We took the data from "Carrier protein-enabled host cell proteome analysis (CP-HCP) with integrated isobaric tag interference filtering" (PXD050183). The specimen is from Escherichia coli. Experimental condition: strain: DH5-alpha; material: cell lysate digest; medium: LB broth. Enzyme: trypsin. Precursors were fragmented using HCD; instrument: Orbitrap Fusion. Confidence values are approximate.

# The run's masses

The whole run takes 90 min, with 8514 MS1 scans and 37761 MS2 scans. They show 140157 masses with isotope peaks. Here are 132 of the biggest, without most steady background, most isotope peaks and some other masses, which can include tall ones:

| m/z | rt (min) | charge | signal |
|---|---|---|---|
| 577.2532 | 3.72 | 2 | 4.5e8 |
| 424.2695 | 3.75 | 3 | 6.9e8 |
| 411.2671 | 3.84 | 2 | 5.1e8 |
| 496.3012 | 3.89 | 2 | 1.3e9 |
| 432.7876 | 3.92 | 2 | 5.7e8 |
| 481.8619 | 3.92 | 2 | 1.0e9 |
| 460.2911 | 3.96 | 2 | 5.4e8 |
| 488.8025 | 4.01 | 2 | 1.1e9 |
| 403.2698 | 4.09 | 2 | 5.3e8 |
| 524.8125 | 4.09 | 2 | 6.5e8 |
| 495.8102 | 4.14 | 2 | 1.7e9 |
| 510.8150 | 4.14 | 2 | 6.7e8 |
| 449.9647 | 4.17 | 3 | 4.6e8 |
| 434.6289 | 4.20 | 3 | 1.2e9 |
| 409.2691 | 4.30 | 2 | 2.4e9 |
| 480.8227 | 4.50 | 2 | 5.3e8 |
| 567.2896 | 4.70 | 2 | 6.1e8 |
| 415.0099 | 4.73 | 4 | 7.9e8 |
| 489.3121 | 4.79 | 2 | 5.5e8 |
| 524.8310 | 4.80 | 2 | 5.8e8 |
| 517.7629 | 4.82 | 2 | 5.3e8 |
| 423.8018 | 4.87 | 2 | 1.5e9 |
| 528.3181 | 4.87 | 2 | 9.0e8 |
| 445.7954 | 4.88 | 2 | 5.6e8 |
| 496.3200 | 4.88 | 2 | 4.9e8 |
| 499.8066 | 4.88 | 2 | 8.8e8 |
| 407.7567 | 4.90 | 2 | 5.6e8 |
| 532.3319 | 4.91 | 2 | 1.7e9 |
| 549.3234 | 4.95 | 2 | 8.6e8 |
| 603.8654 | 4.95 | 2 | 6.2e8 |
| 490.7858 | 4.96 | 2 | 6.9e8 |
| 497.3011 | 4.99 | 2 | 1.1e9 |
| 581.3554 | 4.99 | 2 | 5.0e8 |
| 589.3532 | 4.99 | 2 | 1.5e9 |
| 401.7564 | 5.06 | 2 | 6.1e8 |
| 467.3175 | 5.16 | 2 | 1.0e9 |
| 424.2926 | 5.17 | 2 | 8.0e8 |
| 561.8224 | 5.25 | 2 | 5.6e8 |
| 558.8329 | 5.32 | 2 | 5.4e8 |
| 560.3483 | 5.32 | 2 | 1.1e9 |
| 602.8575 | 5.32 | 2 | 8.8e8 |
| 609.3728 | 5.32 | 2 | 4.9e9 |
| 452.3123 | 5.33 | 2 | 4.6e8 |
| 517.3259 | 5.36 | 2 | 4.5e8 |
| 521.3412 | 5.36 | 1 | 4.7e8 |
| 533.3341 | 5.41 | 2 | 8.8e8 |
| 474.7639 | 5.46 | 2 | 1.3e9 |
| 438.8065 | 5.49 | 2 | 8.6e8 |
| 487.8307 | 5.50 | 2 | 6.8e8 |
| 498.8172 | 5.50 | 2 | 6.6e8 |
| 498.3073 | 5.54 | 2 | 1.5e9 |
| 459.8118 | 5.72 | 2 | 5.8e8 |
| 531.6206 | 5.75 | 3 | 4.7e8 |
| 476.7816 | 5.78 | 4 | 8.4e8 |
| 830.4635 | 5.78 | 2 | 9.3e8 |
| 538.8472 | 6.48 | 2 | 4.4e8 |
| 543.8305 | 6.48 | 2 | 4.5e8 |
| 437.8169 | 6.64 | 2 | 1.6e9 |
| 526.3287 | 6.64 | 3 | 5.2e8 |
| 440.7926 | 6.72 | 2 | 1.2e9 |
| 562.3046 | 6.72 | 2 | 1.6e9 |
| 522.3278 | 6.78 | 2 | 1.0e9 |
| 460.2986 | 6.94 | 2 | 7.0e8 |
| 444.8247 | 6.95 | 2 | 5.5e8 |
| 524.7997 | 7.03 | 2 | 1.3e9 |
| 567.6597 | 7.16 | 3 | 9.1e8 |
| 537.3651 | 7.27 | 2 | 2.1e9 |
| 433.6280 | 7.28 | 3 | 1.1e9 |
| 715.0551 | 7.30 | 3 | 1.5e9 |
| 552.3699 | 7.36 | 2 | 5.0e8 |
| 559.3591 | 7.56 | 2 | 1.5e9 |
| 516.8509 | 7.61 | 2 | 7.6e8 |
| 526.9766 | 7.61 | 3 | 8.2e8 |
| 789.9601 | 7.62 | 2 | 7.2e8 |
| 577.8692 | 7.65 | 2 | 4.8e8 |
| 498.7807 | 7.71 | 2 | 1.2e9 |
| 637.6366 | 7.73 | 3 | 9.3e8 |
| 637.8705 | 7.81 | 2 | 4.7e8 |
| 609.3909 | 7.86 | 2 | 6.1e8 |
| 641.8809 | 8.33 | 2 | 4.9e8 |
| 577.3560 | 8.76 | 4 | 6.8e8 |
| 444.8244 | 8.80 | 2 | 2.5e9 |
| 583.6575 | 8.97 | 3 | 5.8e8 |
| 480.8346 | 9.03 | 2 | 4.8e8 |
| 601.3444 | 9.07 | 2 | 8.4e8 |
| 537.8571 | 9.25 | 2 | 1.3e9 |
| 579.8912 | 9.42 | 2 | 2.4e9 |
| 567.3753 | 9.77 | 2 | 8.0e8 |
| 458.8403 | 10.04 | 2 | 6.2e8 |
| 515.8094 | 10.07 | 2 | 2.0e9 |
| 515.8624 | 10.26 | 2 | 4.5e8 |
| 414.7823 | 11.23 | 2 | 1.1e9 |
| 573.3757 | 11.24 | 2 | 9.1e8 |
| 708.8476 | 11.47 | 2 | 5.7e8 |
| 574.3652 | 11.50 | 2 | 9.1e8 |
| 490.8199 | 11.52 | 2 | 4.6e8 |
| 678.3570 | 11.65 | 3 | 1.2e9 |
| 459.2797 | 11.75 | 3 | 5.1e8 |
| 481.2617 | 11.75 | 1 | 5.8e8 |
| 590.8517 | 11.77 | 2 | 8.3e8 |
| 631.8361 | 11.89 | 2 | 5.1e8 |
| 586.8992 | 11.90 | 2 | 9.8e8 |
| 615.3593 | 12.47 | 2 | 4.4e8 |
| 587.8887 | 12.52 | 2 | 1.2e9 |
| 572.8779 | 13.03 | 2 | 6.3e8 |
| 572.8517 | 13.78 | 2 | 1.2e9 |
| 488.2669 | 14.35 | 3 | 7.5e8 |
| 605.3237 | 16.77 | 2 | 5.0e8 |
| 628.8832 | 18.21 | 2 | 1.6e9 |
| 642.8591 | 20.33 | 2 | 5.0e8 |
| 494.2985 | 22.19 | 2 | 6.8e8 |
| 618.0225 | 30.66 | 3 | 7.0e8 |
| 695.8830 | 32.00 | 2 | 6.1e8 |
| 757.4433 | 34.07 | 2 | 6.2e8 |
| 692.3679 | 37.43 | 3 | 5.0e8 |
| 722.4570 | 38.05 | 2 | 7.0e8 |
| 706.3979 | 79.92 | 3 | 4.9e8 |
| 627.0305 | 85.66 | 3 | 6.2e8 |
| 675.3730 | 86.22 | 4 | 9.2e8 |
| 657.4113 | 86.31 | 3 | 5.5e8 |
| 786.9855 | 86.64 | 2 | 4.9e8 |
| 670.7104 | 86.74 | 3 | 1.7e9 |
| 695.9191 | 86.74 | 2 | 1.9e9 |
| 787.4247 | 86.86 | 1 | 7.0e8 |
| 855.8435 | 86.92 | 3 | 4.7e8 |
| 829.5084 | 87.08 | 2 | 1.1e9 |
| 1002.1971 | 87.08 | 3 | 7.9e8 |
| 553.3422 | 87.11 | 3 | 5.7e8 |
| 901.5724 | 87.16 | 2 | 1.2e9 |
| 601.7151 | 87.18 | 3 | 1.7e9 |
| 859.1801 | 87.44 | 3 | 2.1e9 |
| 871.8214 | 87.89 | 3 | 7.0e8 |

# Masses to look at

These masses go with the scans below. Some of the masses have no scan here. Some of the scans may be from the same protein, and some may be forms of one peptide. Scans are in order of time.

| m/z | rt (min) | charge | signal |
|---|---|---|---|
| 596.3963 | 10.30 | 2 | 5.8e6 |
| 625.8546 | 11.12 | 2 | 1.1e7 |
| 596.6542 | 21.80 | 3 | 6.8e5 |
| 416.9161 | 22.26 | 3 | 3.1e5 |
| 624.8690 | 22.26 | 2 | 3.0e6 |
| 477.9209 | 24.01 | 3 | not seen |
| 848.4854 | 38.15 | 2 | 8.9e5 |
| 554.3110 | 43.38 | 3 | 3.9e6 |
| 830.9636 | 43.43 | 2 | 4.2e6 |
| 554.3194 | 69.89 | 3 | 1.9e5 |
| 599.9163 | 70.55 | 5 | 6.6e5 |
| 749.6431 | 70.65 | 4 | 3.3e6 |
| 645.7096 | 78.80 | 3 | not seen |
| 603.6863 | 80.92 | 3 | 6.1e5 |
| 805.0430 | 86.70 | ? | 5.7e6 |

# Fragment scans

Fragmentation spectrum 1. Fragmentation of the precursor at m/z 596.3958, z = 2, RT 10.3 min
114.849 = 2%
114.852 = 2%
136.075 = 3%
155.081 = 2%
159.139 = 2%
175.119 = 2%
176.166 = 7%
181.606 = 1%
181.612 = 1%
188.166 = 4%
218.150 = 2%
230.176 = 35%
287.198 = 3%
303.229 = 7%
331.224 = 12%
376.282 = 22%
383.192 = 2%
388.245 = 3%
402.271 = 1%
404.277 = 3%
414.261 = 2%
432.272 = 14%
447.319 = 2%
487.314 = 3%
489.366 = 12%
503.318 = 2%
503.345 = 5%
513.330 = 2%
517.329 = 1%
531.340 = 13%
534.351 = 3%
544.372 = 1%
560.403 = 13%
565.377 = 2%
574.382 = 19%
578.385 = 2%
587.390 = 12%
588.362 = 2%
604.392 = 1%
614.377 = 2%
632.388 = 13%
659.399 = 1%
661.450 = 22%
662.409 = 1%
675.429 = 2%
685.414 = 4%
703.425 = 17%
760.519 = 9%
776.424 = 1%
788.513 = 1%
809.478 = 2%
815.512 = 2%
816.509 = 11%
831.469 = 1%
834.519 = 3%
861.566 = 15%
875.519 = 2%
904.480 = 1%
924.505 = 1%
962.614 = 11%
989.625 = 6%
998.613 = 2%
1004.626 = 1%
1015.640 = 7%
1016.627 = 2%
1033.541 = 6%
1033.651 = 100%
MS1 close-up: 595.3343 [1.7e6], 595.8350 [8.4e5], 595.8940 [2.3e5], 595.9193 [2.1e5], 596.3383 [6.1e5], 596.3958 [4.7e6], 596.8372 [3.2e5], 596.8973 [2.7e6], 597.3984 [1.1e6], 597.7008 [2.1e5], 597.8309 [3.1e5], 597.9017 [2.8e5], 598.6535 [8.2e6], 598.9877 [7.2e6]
Fragment matches:
a1: 303.229
b1: 331.224
y1: 376.282
a2: 404.277
b2-H2O: 414.261
b2: 432.272
y2: 489.366
a3: 503.345
b3-H2O: 513.330
b3: 531.340
y3: 560.403
precursor-H2O 2+: 587.390
a4: 604.392
b4-H2O: 614.377
b4: 632.388
y4: 661.450
a5: 675.429
b5-H2O: 685.414
b5: 703.425
y5: 760.519
a6: 788.513
b6: 816.509
y6: 861.566
Interpretation: [TMT6plex]-TTVTALK[TMT6plex] - high

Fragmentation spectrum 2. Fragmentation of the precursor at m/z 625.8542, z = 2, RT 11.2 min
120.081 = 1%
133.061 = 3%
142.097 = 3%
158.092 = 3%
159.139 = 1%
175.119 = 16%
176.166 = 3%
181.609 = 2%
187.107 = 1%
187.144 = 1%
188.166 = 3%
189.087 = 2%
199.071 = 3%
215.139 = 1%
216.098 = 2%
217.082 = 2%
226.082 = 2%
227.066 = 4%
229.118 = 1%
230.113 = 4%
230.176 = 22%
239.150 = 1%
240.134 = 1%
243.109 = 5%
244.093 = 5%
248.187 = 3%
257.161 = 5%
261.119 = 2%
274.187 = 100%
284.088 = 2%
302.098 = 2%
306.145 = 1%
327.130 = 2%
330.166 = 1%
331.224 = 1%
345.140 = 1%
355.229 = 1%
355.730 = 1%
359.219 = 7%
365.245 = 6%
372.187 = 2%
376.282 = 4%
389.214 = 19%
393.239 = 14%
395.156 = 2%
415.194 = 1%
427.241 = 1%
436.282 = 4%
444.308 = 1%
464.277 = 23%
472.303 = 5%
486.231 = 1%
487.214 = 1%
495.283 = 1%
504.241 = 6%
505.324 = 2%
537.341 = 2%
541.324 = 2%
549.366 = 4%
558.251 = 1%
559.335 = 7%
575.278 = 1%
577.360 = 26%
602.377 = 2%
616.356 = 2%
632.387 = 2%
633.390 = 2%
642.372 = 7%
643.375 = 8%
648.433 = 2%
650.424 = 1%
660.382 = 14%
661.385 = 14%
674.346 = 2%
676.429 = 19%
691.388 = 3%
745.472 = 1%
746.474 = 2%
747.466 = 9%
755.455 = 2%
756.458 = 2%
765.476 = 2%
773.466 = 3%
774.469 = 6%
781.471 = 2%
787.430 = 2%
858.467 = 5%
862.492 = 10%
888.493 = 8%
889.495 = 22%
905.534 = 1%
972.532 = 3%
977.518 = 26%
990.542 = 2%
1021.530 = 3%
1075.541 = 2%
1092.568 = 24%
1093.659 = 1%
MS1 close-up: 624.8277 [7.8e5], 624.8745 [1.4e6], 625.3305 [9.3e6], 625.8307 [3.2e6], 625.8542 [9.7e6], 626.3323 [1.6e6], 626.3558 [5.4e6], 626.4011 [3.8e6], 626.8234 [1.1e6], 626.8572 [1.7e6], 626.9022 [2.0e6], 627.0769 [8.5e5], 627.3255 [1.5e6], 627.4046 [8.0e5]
Fragment matches: none
Interpretation: unknown

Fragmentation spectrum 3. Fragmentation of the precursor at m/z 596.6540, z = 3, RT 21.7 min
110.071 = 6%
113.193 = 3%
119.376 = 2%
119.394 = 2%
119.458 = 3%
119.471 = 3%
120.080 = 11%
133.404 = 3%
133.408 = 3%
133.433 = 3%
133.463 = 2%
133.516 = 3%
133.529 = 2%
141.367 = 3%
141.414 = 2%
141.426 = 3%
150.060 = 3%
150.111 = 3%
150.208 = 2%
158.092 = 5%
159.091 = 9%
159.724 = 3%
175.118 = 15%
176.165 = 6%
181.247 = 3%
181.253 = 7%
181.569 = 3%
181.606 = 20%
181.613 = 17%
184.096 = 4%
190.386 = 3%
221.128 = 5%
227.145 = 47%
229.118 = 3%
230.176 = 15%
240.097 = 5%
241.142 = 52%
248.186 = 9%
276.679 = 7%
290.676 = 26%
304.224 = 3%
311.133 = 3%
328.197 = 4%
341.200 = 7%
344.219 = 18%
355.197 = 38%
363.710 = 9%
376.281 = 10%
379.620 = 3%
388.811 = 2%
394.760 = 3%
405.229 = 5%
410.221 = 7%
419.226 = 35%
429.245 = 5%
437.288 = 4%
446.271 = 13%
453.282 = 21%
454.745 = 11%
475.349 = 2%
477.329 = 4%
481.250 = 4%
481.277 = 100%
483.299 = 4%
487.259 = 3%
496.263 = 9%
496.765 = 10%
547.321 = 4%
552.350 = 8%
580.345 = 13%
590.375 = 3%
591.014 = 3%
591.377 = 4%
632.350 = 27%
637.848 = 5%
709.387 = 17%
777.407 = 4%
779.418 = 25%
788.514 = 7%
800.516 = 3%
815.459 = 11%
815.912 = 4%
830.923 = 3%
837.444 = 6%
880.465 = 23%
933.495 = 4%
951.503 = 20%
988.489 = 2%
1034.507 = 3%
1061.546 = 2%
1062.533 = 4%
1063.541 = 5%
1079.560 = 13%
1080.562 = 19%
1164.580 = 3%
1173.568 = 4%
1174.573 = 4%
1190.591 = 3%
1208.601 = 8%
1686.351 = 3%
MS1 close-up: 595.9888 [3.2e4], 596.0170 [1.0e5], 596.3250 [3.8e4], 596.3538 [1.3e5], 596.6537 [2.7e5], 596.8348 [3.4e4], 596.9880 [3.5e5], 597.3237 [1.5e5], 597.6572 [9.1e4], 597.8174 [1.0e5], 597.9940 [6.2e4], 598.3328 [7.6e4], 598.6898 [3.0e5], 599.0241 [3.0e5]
Fragment matches:
imm(H): 110.071
imm(F): 120.080
y1-NH3: 158.092
imm(W): 159.091
y1: 175.118
internal VE: 229.118
b3 2+: 241.142
b4 2+: 290.676
y3-NH3: 328.197
b2: 344.219
b5 2+: 355.197
b6-H2O 2+: 410.221
b6 2+: 419.226
y4-NH3: 429.245
y4: 446.271
a3: 453.282
b7 2+: 454.745
b3: 481.277
b8-H2O 2+: 496.263
b8-H2O 2+ 13C: 496.765
a4: 552.350
b4: 580.345
y5: 632.350
b5: 709.387
y6: 779.418
b6: 837.444
y7: 880.465
y8-H2O: 933.495
y8: 951.503
y9-H2O: 1061.546
y9-NH3: 1062.533
y9-NH3 13C: 1063.541
y9: 1079.560
y10-H2O: 1190.591
y10: 1208.601
Interpretation: [TMT6plex]-GGHVEQATFWTGLR - high

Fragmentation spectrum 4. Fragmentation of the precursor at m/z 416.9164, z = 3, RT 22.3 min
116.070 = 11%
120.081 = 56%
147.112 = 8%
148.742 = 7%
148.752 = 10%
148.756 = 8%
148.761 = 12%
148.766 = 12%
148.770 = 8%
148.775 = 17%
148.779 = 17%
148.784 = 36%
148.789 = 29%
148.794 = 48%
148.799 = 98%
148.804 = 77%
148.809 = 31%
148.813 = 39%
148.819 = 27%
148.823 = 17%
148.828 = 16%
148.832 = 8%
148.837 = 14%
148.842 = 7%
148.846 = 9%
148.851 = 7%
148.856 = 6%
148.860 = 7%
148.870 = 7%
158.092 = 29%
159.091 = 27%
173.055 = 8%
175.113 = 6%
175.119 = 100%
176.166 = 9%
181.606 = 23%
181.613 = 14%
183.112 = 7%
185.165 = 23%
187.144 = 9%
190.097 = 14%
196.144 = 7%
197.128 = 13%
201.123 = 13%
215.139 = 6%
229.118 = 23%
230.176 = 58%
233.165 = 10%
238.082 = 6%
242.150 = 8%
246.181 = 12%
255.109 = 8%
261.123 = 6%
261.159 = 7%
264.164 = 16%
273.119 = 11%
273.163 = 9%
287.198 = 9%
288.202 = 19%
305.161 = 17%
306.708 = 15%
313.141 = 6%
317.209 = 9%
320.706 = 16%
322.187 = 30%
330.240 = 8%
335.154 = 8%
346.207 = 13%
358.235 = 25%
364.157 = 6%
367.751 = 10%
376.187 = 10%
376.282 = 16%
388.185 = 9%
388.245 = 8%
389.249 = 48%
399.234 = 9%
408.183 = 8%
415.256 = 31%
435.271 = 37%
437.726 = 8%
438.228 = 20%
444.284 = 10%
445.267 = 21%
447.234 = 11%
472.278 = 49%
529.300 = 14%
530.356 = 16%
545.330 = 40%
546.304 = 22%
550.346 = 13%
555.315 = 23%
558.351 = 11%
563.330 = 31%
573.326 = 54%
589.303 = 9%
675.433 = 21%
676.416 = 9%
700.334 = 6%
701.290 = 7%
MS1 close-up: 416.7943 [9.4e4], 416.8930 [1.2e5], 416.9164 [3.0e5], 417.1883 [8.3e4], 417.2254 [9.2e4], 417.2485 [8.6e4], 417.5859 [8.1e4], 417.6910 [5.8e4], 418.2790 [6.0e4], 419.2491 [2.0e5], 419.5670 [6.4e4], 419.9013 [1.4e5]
Fragment matches:
imm(F): 120.081
y1-NH3: 158.092
y1: 175.119
y2-NH3: 305.161
y2: 322.187
a1: 330.240
b1: 358.235
b2: 415.256
y3: 435.271
a3: 444.284
b3: 472.278
a4: 545.330
y4-NH3: 546.304
b4-H2O: 555.315
y4: 563.330
b4: 573.326
y5: 676.416
Interpretation: [TMT6plex]-QGGTLQLFR - high

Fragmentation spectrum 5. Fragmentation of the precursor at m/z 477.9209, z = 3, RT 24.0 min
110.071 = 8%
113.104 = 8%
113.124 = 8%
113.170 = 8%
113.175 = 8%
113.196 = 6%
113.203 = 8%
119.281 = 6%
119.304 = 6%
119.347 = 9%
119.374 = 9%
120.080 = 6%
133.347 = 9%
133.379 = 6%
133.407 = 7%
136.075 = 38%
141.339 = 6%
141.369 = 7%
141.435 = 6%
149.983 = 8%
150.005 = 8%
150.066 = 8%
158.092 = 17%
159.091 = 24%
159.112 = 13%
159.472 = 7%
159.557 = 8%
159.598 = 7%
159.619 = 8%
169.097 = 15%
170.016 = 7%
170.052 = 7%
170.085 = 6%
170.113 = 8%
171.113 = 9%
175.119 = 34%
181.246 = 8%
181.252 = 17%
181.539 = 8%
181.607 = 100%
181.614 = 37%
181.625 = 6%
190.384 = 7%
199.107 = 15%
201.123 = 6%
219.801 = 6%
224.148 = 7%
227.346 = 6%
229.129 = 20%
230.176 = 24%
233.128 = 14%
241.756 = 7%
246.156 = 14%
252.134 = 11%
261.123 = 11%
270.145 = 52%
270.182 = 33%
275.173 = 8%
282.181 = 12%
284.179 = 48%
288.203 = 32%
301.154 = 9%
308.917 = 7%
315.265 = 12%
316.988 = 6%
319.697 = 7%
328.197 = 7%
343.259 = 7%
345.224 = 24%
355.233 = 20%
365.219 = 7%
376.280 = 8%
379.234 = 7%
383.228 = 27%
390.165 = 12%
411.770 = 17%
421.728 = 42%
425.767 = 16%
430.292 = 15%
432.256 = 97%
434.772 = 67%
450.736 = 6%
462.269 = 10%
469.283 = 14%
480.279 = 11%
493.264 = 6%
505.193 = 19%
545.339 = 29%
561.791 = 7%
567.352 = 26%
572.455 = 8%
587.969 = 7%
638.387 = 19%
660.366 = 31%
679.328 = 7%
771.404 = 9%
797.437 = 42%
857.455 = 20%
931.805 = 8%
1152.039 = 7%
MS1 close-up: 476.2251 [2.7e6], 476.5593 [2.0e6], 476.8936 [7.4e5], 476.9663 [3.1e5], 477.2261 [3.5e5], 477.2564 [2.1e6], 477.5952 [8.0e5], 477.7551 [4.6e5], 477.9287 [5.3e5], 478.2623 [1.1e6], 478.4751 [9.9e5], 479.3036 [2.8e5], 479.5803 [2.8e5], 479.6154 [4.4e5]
Fragment matches:
imm(Y): 136.075
y1-NH3: 158.092
a2: 171.113
y1: 175.119
b2: 199.107
y2-NH3: 229.129
y2: 246.156
b3-H2O: 252.134
b3: 270.145
internal PAI: 282.181
y3-NH3: 328.197
y3: 345.224
a4: 355.233
b4-H2O: 365.219
internal PAIP: 379.234
b4: 383.228
internal PYE: 390.165
y4: 432.256
b5-H2O: 462.269
b5: 480.279
internal PYED: 505.193
y5: 545.339
y6: 660.366
y7-H2O: 771.404
Interpretation: TPAIPYEDLSVAR - high

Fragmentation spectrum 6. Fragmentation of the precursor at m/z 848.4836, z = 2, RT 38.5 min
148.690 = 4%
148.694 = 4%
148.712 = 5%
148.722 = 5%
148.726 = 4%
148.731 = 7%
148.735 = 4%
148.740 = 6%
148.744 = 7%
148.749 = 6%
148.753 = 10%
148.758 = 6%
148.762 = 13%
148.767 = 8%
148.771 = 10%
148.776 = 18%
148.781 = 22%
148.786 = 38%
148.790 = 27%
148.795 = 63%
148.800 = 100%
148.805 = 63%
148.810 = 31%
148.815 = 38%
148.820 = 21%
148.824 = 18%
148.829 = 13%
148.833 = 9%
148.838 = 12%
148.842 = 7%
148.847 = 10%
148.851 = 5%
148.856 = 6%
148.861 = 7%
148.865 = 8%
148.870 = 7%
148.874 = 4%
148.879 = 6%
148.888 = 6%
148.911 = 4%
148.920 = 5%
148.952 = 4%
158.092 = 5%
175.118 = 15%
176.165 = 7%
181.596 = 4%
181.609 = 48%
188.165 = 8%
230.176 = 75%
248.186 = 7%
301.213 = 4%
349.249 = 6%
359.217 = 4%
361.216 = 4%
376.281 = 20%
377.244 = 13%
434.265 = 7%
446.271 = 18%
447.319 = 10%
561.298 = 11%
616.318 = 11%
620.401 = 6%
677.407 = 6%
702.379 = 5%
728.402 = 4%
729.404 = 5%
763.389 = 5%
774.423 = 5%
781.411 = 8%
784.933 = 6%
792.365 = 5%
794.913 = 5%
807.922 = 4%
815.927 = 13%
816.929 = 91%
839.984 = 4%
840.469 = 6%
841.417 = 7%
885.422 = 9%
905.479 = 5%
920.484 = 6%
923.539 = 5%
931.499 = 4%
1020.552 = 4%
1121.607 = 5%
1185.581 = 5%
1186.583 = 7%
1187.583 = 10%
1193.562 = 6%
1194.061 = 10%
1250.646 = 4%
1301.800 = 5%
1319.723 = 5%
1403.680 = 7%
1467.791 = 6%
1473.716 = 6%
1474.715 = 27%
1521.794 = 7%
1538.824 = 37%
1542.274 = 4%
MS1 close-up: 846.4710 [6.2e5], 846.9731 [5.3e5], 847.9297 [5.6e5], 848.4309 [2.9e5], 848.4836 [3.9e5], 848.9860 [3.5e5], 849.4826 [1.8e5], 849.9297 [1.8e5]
Fragment matches:
a1: 349.249
y1: 376.281
b1: 377.244
b2: 434.265
y2: 447.319
y4: 677.407
b5: 702.379
precursor-NH3 2+: 839.984
b7: 920.484
y6: 923.539
y11: 1319.723
Interpretation: [TMT6plex]-FGPGNAFVTEAK[TMT6plex] - fairly high

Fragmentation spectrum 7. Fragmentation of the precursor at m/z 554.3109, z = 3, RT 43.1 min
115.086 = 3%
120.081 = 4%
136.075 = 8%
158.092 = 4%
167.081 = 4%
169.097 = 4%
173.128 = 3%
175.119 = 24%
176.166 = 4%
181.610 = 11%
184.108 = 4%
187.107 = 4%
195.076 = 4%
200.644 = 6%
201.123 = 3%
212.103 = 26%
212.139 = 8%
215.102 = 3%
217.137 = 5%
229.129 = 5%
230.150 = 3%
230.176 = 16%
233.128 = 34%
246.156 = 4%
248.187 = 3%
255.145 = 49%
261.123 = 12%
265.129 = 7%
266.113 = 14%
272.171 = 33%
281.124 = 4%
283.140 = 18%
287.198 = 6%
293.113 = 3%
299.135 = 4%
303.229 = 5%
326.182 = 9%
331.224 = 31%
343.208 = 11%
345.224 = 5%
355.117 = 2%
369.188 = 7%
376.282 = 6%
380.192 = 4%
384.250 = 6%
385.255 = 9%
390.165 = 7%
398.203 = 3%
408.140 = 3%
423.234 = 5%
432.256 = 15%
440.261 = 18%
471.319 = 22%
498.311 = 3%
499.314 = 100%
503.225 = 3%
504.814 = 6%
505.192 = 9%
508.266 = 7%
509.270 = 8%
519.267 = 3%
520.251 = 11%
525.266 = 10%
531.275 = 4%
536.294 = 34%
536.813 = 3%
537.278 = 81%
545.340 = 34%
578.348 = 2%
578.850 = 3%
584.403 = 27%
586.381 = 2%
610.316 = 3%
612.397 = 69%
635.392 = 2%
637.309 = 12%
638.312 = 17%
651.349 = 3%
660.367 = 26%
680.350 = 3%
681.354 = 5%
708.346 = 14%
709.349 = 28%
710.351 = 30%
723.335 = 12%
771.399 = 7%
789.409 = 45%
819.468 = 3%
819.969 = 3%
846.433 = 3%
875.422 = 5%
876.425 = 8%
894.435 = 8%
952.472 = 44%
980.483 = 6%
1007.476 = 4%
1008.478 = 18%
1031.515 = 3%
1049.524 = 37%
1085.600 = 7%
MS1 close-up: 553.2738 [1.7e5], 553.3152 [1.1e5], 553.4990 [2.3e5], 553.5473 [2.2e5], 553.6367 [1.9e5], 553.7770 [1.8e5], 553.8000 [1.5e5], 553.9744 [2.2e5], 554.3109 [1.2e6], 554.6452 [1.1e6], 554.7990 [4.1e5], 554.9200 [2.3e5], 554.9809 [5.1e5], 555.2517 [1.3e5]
Relative to scan 5, the neutral mass is about 229.17 Da heavier. Shared peaks include that scan's y1, y2, y3, y4, y5 and y6. Moved by the same mass: that scan's b4 to 612.397.
Fragment matches:
imm(Y): 136.075
y1-NH3: 158.092
y1: 175.119
y2-NH3: 229.129
y2: 246.156
y3: 345.224
internal PYE: 390.165
internal YED: 408.140
y4: 432.256
internal PYED: 505.192
y9 2+: 525.266
y5: 545.340
b4: 612.397
y6: 660.367
y7-H2O: 771.399
y7: 789.409
y8: 952.472
y9-H2O: 1031.515
y9: 1049.524
Interpretation: [TMT6plex]-TPAIPYEDLSVAR - high

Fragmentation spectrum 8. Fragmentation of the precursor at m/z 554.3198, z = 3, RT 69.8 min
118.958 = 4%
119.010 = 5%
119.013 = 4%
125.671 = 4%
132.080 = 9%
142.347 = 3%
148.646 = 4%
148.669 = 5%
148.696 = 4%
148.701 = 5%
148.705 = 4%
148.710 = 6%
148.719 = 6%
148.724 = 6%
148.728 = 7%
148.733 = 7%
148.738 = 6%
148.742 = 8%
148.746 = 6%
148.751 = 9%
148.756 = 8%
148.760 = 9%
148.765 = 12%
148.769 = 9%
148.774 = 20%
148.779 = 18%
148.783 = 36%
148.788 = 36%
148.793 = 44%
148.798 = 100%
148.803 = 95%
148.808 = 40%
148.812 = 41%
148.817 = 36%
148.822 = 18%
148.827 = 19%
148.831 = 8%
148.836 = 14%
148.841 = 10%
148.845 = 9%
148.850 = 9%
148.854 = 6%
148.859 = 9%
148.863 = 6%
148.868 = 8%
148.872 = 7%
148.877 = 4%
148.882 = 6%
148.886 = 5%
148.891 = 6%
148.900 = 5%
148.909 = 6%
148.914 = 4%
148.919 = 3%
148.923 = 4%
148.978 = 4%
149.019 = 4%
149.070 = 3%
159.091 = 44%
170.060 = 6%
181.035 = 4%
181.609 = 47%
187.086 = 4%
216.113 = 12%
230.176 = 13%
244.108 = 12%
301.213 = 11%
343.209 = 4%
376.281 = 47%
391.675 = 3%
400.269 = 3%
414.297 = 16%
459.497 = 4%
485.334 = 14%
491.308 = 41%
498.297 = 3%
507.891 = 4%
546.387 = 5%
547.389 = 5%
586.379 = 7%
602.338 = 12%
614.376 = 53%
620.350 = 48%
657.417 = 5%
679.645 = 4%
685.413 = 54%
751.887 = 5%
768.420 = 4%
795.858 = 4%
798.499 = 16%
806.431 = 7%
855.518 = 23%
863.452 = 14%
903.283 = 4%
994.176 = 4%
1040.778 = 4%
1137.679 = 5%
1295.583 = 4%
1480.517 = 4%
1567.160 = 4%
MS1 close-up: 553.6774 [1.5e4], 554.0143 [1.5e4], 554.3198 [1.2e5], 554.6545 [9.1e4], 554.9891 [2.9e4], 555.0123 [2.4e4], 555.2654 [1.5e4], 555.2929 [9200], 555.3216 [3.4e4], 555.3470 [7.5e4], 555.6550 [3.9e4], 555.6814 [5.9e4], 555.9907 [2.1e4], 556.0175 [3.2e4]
Fragment matches:
imm(W): 159.091
b1: 301.213
y1: 376.281
b2: 414.297
b3: 485.334
y2: 491.308
a4: 586.379
y3-H2O: 602.338
b4: 614.376
y3: 620.350
a5: 657.417
b5: 685.413
b6: 798.499
y4: 806.431
b7: 855.518
y5: 863.452
Interpretation: [TMT6plex]-AIAEALGWEDK[TMT6plex] - high

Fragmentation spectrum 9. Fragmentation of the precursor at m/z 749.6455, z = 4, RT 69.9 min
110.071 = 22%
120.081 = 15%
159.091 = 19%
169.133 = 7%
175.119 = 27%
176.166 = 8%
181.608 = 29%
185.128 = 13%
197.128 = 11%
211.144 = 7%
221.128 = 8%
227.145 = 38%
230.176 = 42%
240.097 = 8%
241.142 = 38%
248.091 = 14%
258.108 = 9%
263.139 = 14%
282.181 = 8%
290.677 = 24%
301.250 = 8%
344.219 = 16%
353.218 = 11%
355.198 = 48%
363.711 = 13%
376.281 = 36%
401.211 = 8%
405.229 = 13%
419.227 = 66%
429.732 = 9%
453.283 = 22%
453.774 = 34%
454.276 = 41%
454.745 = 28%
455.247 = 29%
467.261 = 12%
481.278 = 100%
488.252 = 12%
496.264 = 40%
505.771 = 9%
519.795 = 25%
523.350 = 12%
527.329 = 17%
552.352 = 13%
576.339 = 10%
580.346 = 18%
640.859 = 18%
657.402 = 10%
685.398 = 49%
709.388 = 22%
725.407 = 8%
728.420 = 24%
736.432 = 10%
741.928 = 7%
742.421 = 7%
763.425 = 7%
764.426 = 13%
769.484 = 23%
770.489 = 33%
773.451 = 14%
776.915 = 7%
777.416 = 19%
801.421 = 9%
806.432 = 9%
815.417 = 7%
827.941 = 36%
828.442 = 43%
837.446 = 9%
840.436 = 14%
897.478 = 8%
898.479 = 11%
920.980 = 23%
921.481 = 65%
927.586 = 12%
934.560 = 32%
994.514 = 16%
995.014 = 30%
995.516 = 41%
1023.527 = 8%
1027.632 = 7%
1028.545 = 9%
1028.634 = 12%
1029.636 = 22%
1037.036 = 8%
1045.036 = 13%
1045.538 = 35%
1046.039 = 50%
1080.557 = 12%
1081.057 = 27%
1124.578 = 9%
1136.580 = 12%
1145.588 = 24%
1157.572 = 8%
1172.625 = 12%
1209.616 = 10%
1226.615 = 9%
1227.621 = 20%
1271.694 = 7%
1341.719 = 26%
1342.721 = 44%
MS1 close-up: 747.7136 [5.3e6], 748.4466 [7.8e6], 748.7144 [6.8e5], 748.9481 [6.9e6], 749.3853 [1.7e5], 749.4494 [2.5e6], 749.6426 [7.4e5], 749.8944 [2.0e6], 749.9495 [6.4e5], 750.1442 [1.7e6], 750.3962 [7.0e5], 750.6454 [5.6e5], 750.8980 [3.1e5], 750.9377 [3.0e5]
Compared with scan 3, the neutral mass is about 1207.61 Da heavier. The peaks in common include scan 3's b4, b4 2+, b5, b5 2+, b6, b6 2+, b7 2+ and y1.
Fragment matches:
imm(H): 110.071
imm(F): 120.081
imm(W): 159.091
y1: 175.119
b3 2+: 241.142
b4 2+: 290.677
b2: 344.219
internal PVVG: 353.218
b5 2+: 355.198
b6 2+: 419.227
a3: 453.283
b7 2+: 454.745
b7 2+ 13C: 455.247
b3: 481.278
b8-H2O 2+: 496.264
y5: 527.329
a4: 552.352
b4: 580.346
y7: 685.398
b5: 709.388
y15 2+: 776.915
b6: 837.446
y9: 897.478
y12-NH3: 1209.616
y12: 1226.615
Interpretation: [TMT6plex]-GGHVEQATFWTGLRPMTPDGTPVVGR - fairly high

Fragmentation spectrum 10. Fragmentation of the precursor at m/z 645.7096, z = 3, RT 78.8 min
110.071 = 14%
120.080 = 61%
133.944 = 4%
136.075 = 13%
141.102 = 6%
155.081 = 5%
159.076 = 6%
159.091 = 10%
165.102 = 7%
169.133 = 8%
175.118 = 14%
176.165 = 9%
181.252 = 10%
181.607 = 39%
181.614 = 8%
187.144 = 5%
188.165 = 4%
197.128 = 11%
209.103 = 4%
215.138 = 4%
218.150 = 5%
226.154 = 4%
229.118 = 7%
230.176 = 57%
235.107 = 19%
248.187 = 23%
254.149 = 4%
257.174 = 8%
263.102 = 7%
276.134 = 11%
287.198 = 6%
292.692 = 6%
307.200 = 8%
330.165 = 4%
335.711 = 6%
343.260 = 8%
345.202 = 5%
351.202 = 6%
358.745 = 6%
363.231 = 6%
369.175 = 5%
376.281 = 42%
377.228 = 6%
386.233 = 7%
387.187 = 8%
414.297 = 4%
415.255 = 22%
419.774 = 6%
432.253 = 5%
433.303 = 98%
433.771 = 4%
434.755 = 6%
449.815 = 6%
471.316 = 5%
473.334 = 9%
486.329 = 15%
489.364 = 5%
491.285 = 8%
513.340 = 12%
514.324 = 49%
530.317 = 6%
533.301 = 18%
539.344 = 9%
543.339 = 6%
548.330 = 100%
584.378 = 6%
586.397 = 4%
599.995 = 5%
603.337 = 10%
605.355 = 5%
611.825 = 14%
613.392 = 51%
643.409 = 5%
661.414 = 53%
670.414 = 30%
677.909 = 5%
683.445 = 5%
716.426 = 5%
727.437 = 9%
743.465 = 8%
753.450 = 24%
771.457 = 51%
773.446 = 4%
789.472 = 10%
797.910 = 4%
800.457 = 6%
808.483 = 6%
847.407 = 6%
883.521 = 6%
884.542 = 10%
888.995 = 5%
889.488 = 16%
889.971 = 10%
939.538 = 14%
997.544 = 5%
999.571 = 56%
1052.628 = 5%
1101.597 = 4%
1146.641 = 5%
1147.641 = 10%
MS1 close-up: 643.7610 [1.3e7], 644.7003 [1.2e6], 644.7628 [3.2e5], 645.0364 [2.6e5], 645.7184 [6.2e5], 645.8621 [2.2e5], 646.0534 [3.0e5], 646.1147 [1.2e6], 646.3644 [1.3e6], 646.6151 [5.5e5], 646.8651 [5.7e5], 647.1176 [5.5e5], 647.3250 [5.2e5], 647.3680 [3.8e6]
Fragment matches:
imm(H): 110.071
y2 2+: 257.174
y3 2+: 292.692
b1: 343.260
y1: 376.281
b2: 414.297
y2: 513.340
b3: 543.339
y3: 584.378
y4: 683.445
b5-H2O: 753.450
b5: 771.457
y6: 883.521
b7: 939.538
b8: 1052.628
Interpretation: [TMT6plex]-LAEVEPALAEVAHK[TMT6plex] - fairly high
Apparently also in the isolation window: [TMT6plex]-GQVVGTIDFQLNGK[TMT6plex] [z=3] - b2 415.255, y2 433.303, b3 514.324, b4 613.392, b5 670.414, b8 999.571, b9 1146.641

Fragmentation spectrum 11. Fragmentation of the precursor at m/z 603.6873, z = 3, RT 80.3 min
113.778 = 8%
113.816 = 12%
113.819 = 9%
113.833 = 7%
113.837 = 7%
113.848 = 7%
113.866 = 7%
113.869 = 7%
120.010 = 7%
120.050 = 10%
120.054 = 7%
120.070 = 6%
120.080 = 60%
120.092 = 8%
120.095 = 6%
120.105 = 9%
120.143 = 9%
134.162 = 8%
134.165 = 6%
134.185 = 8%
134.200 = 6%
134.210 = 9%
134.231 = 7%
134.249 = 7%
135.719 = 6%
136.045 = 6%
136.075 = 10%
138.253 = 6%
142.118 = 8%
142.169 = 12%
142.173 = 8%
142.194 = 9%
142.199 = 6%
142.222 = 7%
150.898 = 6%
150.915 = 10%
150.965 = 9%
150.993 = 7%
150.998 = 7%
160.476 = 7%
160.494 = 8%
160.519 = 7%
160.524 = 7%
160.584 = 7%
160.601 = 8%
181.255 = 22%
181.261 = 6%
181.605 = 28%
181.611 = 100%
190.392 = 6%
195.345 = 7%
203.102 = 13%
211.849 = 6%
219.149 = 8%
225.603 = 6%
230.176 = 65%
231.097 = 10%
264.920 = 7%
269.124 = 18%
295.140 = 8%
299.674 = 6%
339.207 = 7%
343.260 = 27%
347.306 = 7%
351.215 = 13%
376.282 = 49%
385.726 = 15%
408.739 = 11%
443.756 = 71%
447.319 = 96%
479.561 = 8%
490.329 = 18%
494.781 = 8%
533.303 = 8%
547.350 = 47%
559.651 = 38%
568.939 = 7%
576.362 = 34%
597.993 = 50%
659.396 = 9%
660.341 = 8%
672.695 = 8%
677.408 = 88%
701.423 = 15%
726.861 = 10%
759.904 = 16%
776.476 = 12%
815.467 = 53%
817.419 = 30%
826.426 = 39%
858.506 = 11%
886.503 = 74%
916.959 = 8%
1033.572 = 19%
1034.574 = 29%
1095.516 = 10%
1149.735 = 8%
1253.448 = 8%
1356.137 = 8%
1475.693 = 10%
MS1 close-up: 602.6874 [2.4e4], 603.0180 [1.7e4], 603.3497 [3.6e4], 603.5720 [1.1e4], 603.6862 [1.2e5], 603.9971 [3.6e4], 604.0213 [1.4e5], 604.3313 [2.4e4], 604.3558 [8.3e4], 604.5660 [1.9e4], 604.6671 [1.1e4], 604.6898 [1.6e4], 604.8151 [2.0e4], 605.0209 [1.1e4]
Compared with scan 6, this peptide measures about 113.09 Da heavier. The peaks in common include that scan's y1, y2 and y4. Shifted by that mass: scan 6's b1 to 490.329 (b2 here), b2 to 547.350 (b3 here), b5 to 815.467 (b6 here), b7 to 1033.572 (b8 here).
Fragment matches:
imm(F): 120.080
internal PGN: 269.124
y4 2+: 339.207
b1: 343.260
y1: 376.282
y2: 447.319
b2: 490.329
b3: 547.350
y3: 576.362
y4-H2O: 659.396
y4: 677.408
b5: 701.423
y5: 776.476
b6: 815.467
a7: 858.506
b7: 886.503
b8: 1033.572
Interpretation: [TMT6plex]-IFGPGNAFVTEAK[TMT6plex] - high

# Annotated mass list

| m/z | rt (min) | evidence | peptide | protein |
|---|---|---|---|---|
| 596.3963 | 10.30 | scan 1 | [TMT6plex]-TTVTALK[TMT6plex] | hisD |
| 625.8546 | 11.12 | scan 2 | no label | - |
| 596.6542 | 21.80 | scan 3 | [TMT6plex]-GGHVEQATFWTGLR | dadA |
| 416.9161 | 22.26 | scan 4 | [TMT6plex]-QGGTLQLFR | dadA |
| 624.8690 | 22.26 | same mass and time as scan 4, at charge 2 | [TMT6plex]-QGGTLQLFR | dadA |
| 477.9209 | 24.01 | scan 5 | TPAIPYEDLSVAR | dadA |
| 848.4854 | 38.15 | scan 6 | [TMT6plex]-FGPGNAFVTEAK[TMT6plex] | hisD |
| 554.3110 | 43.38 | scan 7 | [TMT6plex]-TPAIPYEDLSVAR | dadA |
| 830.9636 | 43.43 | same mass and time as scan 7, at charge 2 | [TMT6plex]-TPAIPYEDLSVAR | dadA |
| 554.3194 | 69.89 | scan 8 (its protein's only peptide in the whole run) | [TMT6plex]-AIAEALGWEDK[TMT6plex] | obg (or a close relative) (rests on one peptide) |
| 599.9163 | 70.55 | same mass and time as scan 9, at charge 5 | [TMT6plex]-GGHVEQATFWTGLRPMTPDGTPVVGR | dadA |
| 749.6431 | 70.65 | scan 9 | [TMT6plex]-GGHVEQATFWTGLRPMTPDGTPVVGR | dadA |
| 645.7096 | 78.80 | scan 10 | [TMT6plex]-LAEVEPALAEVAHK[TMT6plex] | dadA |
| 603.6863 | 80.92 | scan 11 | [TMT6plex]-IFGPGNAFVTEAK[TMT6plex] | hisD |
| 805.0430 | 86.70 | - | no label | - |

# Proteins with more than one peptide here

- Scans 1, 6 and 11: 3 peptides of Histidinol dehydrogenase (hisD, Q8X8T3). These scans cover residues 61-67 and 206-218 of its 434 residues.
- Scans 3, 4, 5, 7, 9 and 10: 5 peptides of D-amino acid dehydrogenase (dadA, P0A6J7). These scans cover residues 134-142, 172-185, 342-367 and 402-414 of its 432 residues.